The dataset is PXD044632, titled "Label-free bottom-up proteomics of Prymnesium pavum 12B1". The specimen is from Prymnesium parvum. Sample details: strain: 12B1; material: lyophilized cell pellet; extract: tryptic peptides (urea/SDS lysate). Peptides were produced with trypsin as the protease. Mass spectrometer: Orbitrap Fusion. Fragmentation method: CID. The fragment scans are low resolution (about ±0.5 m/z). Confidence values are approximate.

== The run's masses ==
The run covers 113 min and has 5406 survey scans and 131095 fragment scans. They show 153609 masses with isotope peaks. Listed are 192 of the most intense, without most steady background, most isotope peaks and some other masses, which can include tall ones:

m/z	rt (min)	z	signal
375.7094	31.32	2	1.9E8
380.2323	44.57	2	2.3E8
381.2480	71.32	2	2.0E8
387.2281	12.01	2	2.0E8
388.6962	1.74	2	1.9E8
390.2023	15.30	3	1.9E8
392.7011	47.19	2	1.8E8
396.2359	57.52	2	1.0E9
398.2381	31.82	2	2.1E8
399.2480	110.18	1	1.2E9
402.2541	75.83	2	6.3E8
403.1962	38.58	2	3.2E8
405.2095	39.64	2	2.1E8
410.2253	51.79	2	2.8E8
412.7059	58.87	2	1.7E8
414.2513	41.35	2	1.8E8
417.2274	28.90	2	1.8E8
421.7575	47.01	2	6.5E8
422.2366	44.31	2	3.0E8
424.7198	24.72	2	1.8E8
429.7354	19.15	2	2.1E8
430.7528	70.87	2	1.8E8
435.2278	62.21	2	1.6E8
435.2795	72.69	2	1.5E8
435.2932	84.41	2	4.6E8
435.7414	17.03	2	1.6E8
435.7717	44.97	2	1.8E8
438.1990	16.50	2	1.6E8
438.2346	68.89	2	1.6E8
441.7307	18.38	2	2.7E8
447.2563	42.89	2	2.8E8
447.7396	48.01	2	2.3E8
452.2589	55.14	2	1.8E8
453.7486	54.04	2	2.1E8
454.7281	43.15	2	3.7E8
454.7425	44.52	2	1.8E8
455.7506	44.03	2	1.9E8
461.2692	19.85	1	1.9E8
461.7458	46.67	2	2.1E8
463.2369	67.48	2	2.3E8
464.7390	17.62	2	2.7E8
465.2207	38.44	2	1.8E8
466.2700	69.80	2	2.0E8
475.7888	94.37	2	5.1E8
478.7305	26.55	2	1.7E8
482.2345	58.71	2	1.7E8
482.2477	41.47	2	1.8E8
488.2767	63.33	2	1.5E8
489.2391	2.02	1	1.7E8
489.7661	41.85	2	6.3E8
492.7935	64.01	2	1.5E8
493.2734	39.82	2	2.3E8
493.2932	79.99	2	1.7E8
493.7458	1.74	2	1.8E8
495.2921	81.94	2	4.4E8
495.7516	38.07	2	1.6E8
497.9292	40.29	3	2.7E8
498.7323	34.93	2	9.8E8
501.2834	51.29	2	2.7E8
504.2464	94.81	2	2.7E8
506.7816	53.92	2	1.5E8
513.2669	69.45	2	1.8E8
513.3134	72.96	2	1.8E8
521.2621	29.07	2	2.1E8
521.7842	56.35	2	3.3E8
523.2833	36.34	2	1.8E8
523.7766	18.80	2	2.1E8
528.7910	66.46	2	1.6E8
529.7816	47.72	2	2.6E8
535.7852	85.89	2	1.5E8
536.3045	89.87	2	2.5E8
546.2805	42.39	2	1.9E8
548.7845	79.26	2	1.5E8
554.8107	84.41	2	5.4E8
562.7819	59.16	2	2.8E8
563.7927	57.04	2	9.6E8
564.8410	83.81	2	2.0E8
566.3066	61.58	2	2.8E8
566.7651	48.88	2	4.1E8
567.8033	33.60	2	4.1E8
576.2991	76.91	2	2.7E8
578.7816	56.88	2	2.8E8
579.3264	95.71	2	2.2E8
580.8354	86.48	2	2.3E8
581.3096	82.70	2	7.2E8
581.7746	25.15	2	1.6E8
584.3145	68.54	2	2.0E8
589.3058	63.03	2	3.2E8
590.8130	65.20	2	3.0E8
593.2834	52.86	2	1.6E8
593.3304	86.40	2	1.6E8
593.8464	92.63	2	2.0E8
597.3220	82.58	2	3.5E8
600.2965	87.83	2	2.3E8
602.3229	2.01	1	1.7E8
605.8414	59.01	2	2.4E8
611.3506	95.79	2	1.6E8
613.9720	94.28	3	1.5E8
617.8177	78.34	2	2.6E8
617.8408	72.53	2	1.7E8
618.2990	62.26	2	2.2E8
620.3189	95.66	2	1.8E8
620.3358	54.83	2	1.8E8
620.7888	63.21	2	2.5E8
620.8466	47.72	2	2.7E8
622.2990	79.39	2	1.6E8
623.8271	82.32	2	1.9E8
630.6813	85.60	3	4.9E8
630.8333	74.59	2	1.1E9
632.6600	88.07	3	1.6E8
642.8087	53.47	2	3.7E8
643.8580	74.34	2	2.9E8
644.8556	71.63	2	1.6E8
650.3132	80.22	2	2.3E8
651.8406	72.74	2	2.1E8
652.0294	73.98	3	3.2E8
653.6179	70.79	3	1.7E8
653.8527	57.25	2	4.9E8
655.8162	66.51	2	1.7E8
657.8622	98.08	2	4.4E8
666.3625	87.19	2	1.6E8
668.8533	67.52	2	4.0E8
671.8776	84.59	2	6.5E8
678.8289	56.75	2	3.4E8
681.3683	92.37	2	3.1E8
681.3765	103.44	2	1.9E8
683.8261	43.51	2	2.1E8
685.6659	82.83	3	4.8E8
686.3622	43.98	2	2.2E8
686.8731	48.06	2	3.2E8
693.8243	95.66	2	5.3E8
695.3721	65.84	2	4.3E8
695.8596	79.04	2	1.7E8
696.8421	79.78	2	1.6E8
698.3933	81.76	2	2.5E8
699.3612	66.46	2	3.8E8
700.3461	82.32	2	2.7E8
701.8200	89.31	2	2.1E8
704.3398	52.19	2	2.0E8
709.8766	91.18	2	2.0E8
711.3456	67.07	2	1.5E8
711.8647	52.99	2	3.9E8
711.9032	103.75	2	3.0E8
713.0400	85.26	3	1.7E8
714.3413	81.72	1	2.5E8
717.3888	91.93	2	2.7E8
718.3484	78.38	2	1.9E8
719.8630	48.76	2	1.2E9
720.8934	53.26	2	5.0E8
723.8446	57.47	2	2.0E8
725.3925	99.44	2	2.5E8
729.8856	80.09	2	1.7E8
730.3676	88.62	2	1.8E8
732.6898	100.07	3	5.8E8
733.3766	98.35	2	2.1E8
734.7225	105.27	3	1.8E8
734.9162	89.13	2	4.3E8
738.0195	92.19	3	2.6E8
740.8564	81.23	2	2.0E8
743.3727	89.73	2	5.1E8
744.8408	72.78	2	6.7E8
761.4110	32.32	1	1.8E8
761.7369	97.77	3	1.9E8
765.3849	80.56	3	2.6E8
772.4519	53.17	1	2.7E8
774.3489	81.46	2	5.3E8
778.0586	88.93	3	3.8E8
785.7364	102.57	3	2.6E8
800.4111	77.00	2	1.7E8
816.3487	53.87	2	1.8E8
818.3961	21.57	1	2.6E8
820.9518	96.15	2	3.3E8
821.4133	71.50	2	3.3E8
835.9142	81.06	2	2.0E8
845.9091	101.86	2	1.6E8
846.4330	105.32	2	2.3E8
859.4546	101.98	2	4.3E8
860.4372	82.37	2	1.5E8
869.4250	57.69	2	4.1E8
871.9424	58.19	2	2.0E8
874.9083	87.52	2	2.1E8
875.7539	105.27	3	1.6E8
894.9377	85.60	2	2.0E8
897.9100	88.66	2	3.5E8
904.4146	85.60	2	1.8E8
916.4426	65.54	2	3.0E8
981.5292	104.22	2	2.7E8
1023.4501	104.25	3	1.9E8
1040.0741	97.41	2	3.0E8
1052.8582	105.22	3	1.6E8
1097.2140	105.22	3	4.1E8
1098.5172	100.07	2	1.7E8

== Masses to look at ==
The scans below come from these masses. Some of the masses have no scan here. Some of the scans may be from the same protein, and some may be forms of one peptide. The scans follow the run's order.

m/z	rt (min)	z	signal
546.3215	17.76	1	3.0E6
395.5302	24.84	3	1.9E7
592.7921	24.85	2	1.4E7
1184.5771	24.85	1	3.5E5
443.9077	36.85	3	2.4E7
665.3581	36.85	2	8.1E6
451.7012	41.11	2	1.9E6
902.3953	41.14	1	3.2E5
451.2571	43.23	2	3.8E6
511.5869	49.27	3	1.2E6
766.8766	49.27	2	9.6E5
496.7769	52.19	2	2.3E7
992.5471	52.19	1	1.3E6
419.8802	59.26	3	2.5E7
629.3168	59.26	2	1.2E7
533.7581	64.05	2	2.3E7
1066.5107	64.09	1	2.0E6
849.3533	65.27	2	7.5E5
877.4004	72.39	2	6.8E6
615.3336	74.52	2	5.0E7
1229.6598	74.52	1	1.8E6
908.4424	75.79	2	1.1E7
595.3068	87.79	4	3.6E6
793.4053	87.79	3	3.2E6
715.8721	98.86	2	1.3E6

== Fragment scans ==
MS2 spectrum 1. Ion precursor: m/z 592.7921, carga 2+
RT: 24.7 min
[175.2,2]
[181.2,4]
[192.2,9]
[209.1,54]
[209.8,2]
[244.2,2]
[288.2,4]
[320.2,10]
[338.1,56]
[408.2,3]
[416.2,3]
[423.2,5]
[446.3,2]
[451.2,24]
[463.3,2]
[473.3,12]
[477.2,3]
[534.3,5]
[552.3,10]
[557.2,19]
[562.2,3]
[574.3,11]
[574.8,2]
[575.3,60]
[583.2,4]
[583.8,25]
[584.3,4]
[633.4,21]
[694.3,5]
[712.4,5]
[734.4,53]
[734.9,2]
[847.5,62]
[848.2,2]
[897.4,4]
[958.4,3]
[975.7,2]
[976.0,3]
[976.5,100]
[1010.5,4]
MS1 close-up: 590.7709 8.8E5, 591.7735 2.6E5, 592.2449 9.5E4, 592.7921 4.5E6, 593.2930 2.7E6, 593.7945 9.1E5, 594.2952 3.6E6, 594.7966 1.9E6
Ion assignments:
  175.2 y1
  181.2 a2
  192.2 b2-NH3
  209.1 b2
  288.2 y2
  320.2 b3-H2O
  338.1 b3
  416.2 y3
  423.2 a4
  451.2 b4
  473.3 y4
  534.3 b5-H2O
  552.3 b5
  557.2 y9(2+)
  583.8 precursor-H2O(2+)
  633.4 y5
  694.3 b6-H2O
  712.4 b6
  734.4 y6
  847.5 y7
  897.4 b8
  958.4 y8-H2O
  976.5 y8
  1010.5 b9
Proposed peptide: AHEITC(cam)GQLR
Reliability: 99%
Source protein: Amine oxidase (AB1Y20_022951, A0AB34JET0)

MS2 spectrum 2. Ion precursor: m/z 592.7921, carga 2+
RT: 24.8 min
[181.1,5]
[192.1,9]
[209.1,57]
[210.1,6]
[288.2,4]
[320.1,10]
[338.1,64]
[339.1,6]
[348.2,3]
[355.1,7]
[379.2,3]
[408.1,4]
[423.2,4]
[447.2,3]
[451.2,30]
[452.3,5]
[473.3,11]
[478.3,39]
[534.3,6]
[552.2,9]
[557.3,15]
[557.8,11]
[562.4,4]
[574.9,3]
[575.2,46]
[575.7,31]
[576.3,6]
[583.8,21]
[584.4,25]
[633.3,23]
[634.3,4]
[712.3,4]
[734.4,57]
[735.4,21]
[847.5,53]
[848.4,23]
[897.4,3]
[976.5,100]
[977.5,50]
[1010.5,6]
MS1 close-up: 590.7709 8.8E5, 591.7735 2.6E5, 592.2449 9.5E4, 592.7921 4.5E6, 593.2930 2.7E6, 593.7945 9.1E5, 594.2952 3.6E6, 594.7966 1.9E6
The same precursor as scan 1 and at about the same time. The peaks in common include that scan's b9, y2, y4, y5, y6, y7, y8 and y9(2+).
Ion assignments:
  181.1 a2
  192.1 b2-NH3
  209.1 b2
  288.2 y2
  320.1 b3-H2O
  338.1 b3
  423.2 a4
  451.2 b4
  452.3 b4 M+1
  473.3 y4
  534.3 b5-H2O
  552.2 b5
  557.3 y9(2+)
  583.8 precursor-H2O(2+)
  633.3 y5
  634.3 y5 M+1
  712.3 b6
  734.4 y6
  735.4 y6 M+1
  847.5 y7
  848.4 y7 M+1
  897.4 b8
  976.5 y8
  977.5 y8 M+1
  1010.5 b9
Proposed peptide: AHEITC(cam)GQLR
Reliability: 99%
Source protein: Amine oxidase (AB1Y20_022951, A0AB34JET0)

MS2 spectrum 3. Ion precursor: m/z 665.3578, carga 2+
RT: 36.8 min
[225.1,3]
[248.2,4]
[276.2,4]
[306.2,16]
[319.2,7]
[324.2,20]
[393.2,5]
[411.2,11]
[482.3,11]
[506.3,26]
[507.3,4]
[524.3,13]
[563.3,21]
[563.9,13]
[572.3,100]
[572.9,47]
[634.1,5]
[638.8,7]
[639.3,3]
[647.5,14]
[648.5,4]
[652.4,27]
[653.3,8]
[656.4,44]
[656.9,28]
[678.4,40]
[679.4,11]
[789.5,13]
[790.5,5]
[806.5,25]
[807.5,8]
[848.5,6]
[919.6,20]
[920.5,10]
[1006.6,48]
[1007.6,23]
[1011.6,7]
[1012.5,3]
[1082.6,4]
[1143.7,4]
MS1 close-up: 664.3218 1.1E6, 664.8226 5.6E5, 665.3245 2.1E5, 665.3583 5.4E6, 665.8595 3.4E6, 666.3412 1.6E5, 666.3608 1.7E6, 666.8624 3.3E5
Ion assignments:
  248.2 y2
  306.2 b3-H2O
  319.2 y3
  324.2 b3
  393.2 b4-H2O
  411.2 b4
  482.3 y4
  506.3 b5-H2O
  507.3 b5-H2O M+1
  524.3 b5
  563.3 y5-H2O or y10-H2O(2+)
  572.3 y10(2+)
  652.4 b6
  653.3 b6 M+1
  656.4 precursor-H2O(2+)
  678.4 y6
  679.4 y6 M+1
  789.5 y7-NH3
  790.5 y7-NH3 M+1
  806.5 y7
  807.5 y7 M+1
  848.5 b8
  919.6 y8
  920.5 y8 M+1
  1006.6 y9
  1007.6 y9 M+1
  1011.6 b9
  1012.5 b9 M+1
  1082.6 b10
  1143.7 y10
Proposed peptide: SVHSLQPVYATK
Reliability: 99%
Source protein: Amine oxidase (AB1Y20_022951, A0AB34JET0)

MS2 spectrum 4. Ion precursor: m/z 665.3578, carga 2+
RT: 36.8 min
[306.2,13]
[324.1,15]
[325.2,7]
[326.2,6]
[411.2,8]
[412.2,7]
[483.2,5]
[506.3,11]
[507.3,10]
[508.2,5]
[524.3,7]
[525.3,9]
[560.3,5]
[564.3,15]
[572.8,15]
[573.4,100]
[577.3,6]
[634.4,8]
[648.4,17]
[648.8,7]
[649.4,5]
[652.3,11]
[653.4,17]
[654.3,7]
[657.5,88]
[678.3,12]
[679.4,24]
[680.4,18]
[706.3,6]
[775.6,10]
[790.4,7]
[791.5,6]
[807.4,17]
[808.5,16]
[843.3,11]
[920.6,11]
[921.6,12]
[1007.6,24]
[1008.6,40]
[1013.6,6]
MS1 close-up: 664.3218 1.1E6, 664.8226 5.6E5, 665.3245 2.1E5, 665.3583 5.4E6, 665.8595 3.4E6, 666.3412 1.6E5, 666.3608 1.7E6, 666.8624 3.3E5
Same precursor as scan 3 and at about the same time. Shared peaks include that scan's b3, b4, b5, b6 and y6.
Ion assignments:
  306.2 b3-H2O
  324.1 b3
  411.2 b4
  506.3 b5-H2O
  524.3 b5
  564.3 y5-NH3
  634.4 b6-H2O
  652.3 b6
  678.3 y6
Proposed peptide: SVHSLQPVYATK
Reliability: 90%
Source protein: Amine oxidase (AB1Y20_022951, A0AB34JET0)

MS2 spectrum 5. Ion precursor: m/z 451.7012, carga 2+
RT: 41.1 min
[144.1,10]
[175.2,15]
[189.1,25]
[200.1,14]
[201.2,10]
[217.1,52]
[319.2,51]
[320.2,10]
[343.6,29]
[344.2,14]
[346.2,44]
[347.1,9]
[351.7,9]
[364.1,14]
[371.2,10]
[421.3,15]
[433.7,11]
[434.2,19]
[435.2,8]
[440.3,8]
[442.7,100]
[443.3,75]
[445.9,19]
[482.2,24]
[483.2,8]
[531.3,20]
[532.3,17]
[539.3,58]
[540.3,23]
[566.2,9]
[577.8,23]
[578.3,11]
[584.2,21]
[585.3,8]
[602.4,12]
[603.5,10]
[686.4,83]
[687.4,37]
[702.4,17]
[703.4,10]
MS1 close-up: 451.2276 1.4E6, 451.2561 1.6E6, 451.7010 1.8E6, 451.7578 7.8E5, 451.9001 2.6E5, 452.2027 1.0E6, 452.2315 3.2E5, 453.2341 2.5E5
Ion assignments:
  175.2 y1
  189.1 a2
  217.1 b2
  319.2 y3
  346.2 b3-H2O
  364.1 b3
  421.3 b4
  442.7 precursor-H2O(2+)
  482.2 y4
  483.2 y4 M+1
  539.3 y5
  540.3 y5 M+1
  566.2 b5-H2O
  584.2 b5
  585.3 b5 M+1
  686.4 y6
  687.4 y6 M+1
Proposed peptide: DTFGYGSR
Reliability: 99%
Source protein: SSD domain-containing protein (AB1Y20_009680, A0AB34K6L1)

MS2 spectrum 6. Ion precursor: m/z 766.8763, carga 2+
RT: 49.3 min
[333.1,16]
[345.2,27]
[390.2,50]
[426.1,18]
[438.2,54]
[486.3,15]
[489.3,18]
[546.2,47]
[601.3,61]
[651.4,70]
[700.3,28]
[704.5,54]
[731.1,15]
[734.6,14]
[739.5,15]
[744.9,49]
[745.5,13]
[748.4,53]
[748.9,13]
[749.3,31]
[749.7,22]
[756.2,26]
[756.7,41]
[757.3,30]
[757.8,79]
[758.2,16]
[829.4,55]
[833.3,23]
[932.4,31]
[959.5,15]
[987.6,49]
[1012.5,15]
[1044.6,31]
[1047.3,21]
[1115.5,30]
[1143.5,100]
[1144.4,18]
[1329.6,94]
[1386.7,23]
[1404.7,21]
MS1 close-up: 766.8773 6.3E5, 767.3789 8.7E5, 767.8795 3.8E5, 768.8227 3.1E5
Ion assignments:
  333.1 y3
  390.2 y4
  486.3 b4
  489.3 y5
  546.2 y6
  601.3 b5
  700.3 b6
  704.5 y8
  757.8 precursor-H2O(2+)
  829.4 b7
  833.3 y9
  932.4 y10
  959.5 a9
  987.6 b9
  1044.6 b10
  1115.5 a11
  1143.5 b11
  1144.4 b11 M+1
  1329.6 b13
  1386.7 b14
Proposed peptide: TLRDDVESAGVGEGK
Reliability: 99%
Source protein: SSD domain-containing protein (AB1Y20_009680, A0AB34K6L1)

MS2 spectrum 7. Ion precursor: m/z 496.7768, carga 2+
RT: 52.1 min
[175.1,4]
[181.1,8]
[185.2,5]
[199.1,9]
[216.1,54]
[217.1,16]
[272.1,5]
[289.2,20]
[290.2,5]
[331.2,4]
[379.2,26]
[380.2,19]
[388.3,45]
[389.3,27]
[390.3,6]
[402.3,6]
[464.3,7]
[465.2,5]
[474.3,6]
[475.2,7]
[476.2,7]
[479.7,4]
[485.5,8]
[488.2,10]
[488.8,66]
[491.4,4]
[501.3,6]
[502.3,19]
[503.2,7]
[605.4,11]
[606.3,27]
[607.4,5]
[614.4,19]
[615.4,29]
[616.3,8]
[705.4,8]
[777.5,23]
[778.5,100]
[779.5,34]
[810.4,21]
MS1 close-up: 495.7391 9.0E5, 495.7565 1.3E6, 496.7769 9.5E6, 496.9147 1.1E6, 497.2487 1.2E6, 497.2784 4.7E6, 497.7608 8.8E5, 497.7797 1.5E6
Ion assignments:
  175.1 y1
  199.1 b2-NH3
  216.1 b2
  272.1 y2-NH3
  289.2 y2
  379.2 b3
  388.3 y3
  464.3 a4
  474.3 b4-H2O
  475.2 b4-NH3
  501.3 y4
  605.4 b5
  614.4 y5
  777.5 y6
Proposed peptide: SQYLIVNR
Reliability: 99%
Source protein: Amine oxidase (AB1Y20_022951, A0AB34JET0)

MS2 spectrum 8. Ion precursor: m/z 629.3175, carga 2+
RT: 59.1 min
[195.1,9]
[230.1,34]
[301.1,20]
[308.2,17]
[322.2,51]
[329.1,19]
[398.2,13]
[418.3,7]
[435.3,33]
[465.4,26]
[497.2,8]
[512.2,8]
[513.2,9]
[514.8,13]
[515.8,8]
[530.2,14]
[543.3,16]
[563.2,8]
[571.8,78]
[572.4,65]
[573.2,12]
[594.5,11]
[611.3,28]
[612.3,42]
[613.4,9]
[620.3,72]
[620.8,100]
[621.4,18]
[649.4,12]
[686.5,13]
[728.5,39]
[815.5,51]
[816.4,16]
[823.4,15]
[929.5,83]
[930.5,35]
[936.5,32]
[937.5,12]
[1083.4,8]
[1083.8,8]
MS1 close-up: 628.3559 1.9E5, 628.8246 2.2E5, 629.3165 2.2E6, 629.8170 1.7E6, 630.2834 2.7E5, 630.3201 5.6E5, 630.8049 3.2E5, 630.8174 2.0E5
Ion assignments:
  230.1 b3
  301.1 a4
  322.2 y2
  329.1 b4
  418.3 y3-NH3
  435.3 y3
  465.4 y8(2+)
  512.2 b6-H2O
  513.2 b6-NH3
  514.8 y9(2+)
  530.2 b6
  543.3 y10(2+)
  571.8 y11(2+)
  572.4 y4
  573.2 y4 M+1
  611.3 b7-H2O or y5-H2O
  612.3 b7-NH3 or y5-NH3
  620.3 precursor-H2O(2+)
  686.5 b8
  728.5 y6
  815.5 y7
  816.4 y7 M+1
  823.4 b9
  929.5 y8
  930.5 y8 M+1
  936.5 b10
  937.5 b10 M+1
  1083.4 b11
Proposed peptide: DGGVNSVGHIFR
Reliability: 99%
Source protein: Amine oxidase (AB1Y20_022951, A0AB34JET0)

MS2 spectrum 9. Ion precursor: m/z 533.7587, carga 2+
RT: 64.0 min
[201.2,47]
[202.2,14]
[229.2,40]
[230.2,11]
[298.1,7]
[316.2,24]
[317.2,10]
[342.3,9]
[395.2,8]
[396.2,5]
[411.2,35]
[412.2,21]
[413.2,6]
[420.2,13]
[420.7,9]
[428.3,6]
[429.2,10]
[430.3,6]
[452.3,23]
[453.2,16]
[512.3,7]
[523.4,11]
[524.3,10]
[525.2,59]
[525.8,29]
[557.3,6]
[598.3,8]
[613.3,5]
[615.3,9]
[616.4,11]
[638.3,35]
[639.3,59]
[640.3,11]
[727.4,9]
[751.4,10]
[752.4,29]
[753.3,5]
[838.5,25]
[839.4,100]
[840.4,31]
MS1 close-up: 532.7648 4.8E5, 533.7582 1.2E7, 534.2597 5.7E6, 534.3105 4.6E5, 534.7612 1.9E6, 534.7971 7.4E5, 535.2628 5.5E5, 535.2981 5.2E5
Ion assignments:
  201.2 a2
  229.2 b2
  298.1 b3-H2O
  316.2 b3
  395.2 y3
  411.2 b4-H2O
  429.2 b4
  452.3 y4
  523.4 y5
  525.2 precursor-H2O(2+)
  615.3 b6
  638.3 y6
  751.4 y7
  838.5 y8
Proposed peptide: DLSIDAGGYR
Reliability: 99%
Source protein: Amine oxidase (AB1Y20_022951, A0AB34JET0)

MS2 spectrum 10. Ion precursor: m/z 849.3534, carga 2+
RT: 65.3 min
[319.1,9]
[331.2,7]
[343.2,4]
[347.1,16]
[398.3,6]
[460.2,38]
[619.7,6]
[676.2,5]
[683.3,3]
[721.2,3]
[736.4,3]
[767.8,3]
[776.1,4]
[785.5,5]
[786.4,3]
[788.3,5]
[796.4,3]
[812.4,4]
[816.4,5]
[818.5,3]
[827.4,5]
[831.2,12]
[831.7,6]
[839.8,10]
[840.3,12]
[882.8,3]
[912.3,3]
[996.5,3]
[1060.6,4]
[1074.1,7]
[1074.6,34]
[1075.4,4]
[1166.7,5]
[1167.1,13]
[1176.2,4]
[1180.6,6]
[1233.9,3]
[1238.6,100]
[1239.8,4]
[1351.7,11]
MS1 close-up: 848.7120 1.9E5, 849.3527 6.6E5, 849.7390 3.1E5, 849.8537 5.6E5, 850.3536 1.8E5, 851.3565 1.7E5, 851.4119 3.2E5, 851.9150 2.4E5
Ion assignments:
  319.1 a2
  347.1 b2
  460.2 b3
  619.7 y11(2+)
  840.3 precursor-H2O(2+)
  912.3 y8
  1238.6 y11
  1351.7 y12
Proposed peptide: C(cam)WLPTQC(cam)TC(cam)ASEGK
Reliability: 60%
Source protein: Uncharacterized protein (AB1Y20_015292, A0AB34K044), if the peptide is right

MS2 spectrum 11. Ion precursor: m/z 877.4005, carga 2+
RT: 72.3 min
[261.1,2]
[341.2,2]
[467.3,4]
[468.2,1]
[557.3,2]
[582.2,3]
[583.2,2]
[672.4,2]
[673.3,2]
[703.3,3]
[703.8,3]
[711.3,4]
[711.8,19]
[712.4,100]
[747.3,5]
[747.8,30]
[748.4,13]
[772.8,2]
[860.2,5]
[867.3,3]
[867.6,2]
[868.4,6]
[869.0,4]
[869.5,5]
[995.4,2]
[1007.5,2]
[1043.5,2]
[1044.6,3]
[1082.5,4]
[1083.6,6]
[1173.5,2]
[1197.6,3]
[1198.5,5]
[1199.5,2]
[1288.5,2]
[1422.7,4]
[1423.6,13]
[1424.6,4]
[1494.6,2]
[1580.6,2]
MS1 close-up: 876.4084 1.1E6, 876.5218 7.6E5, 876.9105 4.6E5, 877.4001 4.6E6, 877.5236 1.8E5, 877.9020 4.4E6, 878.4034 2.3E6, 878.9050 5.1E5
Ion assignments:
  261.1 b2
  467.3 y3
  468.2 y3 M+1
  557.3 b5
  582.2 y4
  672.4 b6
  711.3 y5
  711.8 y12(2+)
  747.3 y13(2+)
  867.3 y7
  868.4 precursor-H2O(2+)
  995.4 y8
  1043.5 b10
  1082.5 y9
  1197.6 y10
Proposed peptide: LFAPQDSQGVEDYER
Reliability: 99%
Source protein: SSD domain-containing protein (AB1Y20_009680, A0AB34K6L1)

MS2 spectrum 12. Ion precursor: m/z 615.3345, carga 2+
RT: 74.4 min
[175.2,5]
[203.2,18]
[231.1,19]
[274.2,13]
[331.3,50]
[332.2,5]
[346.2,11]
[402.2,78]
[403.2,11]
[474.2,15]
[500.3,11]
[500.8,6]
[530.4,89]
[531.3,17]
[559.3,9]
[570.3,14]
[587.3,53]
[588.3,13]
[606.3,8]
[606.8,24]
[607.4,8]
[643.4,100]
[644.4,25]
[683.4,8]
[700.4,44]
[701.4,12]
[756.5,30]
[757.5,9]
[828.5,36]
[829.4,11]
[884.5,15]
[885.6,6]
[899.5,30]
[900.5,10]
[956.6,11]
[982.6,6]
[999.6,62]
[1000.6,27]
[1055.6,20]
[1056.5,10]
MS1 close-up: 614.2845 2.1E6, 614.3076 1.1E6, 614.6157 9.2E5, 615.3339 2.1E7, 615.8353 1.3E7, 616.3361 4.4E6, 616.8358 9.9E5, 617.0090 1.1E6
Ion assignments:
  175.2 y1
  203.2 a2
  231.1 b2
  274.2 y2
  331.3 y3
  346.2 b3
  402.2 y4
  403.2 y4 M+1
  474.2 b4
  500.3 y9(2+)
  530.4 y5
  531.3 y5 M+1
  559.3 a5
  570.3 b5-NH3
  587.3 b5
  588.3 b5 M+1
  606.3 precursor-H2O(2+)
  643.4 y6
  644.4 y6 M+1
  683.4 b6-NH3
  700.4 b6
  701.4 b6 M+1
  756.5 y7
  757.5 y7 M+1
  828.5 b7
  829.4 b7 M+1
  884.5 y8
  885.6 y8 M+1
  899.5 b8
  900.5 b8 M+1
  956.6 b9
  982.6 y9-NH3
  999.6 y9
  1000.6 y9 M+1
  1055.6 b10
  1056.5 b10 M+1
Proposed peptide: MVDQLLQAGVR
Reliability: 99%
Source protein: Amine oxidase (AB1Y20_022951, A0AB34JET0)

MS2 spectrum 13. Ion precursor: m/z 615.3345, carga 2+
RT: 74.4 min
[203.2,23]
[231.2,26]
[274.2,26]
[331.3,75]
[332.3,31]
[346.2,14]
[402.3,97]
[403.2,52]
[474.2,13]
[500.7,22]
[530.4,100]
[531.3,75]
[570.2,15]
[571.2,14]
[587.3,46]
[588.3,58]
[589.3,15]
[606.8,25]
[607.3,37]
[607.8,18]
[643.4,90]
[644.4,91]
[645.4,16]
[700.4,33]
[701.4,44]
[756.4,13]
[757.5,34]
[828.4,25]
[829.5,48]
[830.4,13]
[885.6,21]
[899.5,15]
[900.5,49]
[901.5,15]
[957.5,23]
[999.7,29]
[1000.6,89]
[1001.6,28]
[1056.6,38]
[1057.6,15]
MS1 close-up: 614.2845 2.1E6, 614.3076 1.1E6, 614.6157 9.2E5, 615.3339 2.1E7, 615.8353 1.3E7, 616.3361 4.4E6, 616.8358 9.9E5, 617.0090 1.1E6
The same precursor as scan 12 and at about the same time. The peaks in common include that scan's b8, y2, y3, y4, y5, y6, y7 and y9.
Ion assignments:
  203.2 a2
  231.2 b2
  274.2 y2
  331.3 y3
  346.2 b3
  402.3 y4
  474.2 b4
  530.4 y5
  570.2 b5-NH3
  587.3 b5
  643.4 y6
  700.4 b6
  756.4 y7
  828.4 b7
  899.5 b8
  999.7 y9
Proposed peptide: MVDQLLQAGVR
Reliability: 99%
Source protein: Amine oxidase (AB1Y20_022951, A0AB34JET0)

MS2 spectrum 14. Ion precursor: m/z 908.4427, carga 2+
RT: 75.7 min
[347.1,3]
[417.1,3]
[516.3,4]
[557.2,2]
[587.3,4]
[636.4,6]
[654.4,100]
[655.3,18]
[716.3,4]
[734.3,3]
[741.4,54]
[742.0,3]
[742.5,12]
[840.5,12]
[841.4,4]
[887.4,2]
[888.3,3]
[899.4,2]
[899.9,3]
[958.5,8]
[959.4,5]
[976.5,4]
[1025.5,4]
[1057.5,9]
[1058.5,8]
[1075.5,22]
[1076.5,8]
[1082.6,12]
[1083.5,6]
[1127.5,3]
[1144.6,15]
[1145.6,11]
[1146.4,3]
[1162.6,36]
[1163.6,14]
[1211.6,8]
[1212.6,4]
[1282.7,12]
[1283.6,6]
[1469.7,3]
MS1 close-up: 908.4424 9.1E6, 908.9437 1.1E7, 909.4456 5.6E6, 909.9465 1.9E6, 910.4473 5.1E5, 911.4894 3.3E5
Ion assignments:
  347.1 y3
  417.1 b4-H2O
  516.3 b5-H2O
  557.2 y5
  587.3 b6-H2O
  636.4 y6-H2O
  654.4 y6
  655.3 y6 M+1
  716.3 b7-H2O
  734.3 b7
  741.4 y7
  840.5 y8
  841.4 y8 M+1
  887.4 b9-H2O
  888.3 b9-NH3
  899.4 precursor-H2O(2+)
  958.5 b10-H2O
  976.5 b10
  1025.5 y10
  1057.5 b11-H2O
  1075.5 b11
  1076.5 b11 M+1
  1082.6 y11
  1083.5 y11 M+1
  1144.6 b12-H2O
  1145.6 b12-H2O M+1
  1162.6 b12
  1163.6 b12 M+1
  1211.6 y12
  1212.6 y12 M+1
  1282.7 y13
  1283.6 y13 M+1
  1469.7 b15
Proposed peptide: EGTFVAEGNAVSPPLDGR
Reliability: 99%
Source protein: Amine oxidase (AB1Y20_022951, A0AB34JET0)

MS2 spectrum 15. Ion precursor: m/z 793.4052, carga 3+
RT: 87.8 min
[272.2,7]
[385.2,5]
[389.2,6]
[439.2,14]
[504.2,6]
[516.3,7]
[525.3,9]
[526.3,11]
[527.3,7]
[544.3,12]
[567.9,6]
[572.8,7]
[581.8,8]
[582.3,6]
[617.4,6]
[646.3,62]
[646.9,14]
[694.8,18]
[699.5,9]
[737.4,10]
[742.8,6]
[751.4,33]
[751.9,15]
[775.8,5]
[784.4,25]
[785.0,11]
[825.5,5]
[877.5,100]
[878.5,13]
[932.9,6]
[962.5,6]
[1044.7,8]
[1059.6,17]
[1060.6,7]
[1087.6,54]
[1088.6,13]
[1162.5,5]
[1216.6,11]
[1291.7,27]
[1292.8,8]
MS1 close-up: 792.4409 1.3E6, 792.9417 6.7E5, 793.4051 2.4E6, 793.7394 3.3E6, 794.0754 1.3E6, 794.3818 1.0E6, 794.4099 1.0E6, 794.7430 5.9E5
Ion assignments:
  389.2 y3
  439.2 y7(2+)
  525.3 b9(2+)
  544.3 y9(2+)
  572.8 b10-H2O(2+)
  581.8 b10(2+)
  617.4 y5
  646.3 b11(2+)
  694.8 b12(2+)
  751.4 b13(2+)
  825.5 b7
  877.5 y7
  878.5 y7 M+1
  962.5 b8
  1059.6 y18(2+)
  1087.6 y9
  1088.6 y9 M+1
  1162.5 b10
  1216.6 y10
  1291.7 b11
  1292.8 b11 M+1
Proposed peptide: IFNEHALHSIEPLPYLDNQK
Reliability: 99%
Source protein: Amine oxidase (AB1Y20_022951, A0AB34JET0)

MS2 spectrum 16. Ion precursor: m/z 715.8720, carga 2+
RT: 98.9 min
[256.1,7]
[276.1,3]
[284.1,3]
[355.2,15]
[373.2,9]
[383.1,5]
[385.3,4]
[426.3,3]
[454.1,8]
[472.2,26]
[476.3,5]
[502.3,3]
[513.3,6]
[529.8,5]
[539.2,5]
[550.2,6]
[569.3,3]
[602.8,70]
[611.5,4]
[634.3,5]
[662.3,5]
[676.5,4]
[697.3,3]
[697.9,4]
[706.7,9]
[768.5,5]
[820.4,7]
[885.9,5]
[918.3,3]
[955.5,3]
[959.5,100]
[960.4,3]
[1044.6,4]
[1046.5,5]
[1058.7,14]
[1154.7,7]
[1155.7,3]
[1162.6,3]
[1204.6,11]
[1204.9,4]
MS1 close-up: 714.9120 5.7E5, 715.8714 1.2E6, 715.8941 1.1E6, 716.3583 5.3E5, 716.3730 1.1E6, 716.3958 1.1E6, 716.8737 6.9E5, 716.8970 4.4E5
Ion assignments:
  256.1 b3-H2O
  355.2 b4-H2O
  373.2 b4
  385.3 y3
  472.2 b5
  513.3 y4
  529.8 y8(2+)
  569.3 b6
  676.5 y5
  706.7 precursor-H2O(2+)
  918.3 b8
  959.5 y7
  960.4 y7 M+1
  1046.5 b9
  1058.7 y8
Proposed peptide: DASVVPWYQPLR
Reliability: 99%
Source protein: SSD domain-containing protein (AB1Y20_009680, A0AB34K6L1)

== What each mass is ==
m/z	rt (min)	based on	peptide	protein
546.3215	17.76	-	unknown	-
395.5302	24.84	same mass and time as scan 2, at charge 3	AHEITC(cam)GQLR	Amine oxidase (A0AB34JET0)
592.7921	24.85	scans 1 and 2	AHEITC(cam)GQLR	Amine oxidase (A0AB34JET0)
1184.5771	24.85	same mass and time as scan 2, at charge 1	AHEITC(cam)GQLR	Amine oxidase (A0AB34JET0)
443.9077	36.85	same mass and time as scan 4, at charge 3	SVHSLQPVYATK	Amine oxidase (A0AB34JET0)
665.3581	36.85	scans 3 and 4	SVHSLQPVYATK	Amine oxidase (A0AB34JET0)
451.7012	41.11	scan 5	DTFGYGSR	SSD domain-containing protein (A0AB34K6L1)
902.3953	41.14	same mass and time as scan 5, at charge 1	DTFGYGSR	SSD domain-containing protein (A0AB34K6L1)
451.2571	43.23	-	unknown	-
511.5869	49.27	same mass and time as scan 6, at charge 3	TLRDDVESAGVGEGK	SSD domain-containing protein (A0AB34K6L1)
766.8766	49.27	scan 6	TLRDDVESAGVGEGK	SSD domain-containing protein (A0AB34K6L1)
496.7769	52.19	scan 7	SQYLIVNR	Amine oxidase (A0AB34JET0)
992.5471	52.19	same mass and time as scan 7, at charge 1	SQYLIVNR	Amine oxidase (A0AB34JET0)
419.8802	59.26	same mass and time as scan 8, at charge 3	DGGVNSVGHIFR	Amine oxidase (A0AB34JET0)
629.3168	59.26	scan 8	DGGVNSVGHIFR	Amine oxidase (A0AB34JET0)
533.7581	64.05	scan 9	DLSIDAGGYR	Amine oxidase (A0AB34JET0)
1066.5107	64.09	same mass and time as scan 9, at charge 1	DLSIDAGGYR	Amine oxidase (A0AB34JET0)
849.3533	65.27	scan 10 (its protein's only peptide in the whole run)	C(cam)WLPTQC(cam)TC(cam)ASEGK (uncertain)	Uncharacterized protein (A0AB34K044), if the peptide is right (rests on one peptide)
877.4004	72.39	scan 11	LFAPQDSQGVEDYER	SSD domain-containing protein (A0AB34K6L1)
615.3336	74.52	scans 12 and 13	MVDQLLQAGVR	Amine oxidase (A0AB34JET0)
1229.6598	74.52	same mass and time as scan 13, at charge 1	MVDQLLQAGVR	Amine oxidase (A0AB34JET0)
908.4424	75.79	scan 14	EGTFVAEGNAVSPPLDGR	Amine oxidase (A0AB34JET0)
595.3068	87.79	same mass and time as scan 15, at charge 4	IFNEHALHSIEPLPYLDNQK	Amine oxidase (A0AB34JET0)
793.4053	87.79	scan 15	IFNEHALHSIEPLPYLDNQK	Amine oxidase (A0AB34JET0)
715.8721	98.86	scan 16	DASVVPWYQPLR	SSD domain-containing protein (A0AB34K6L1)

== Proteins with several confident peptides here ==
- Scans 1, 2, 3, 4, 7, 8, 9, 12, 13, 14 and 15: 8 peptides of Amine oxidase (AB1Y20_022951, A0AB34JET0). These scans cover residues 22-31, 145-154, 163-170, 205-235, 278-289, 307-324 and 514-525 of its 719 residues.
- Scans 5, 6, 11 and 16: 4 peptides of SSD domain-containing protein (AB1Y20_009680, A0AB34K6L1). These scans cover residues 66-80, 83-90, 614-625 and 781-795 of its 1035 residues.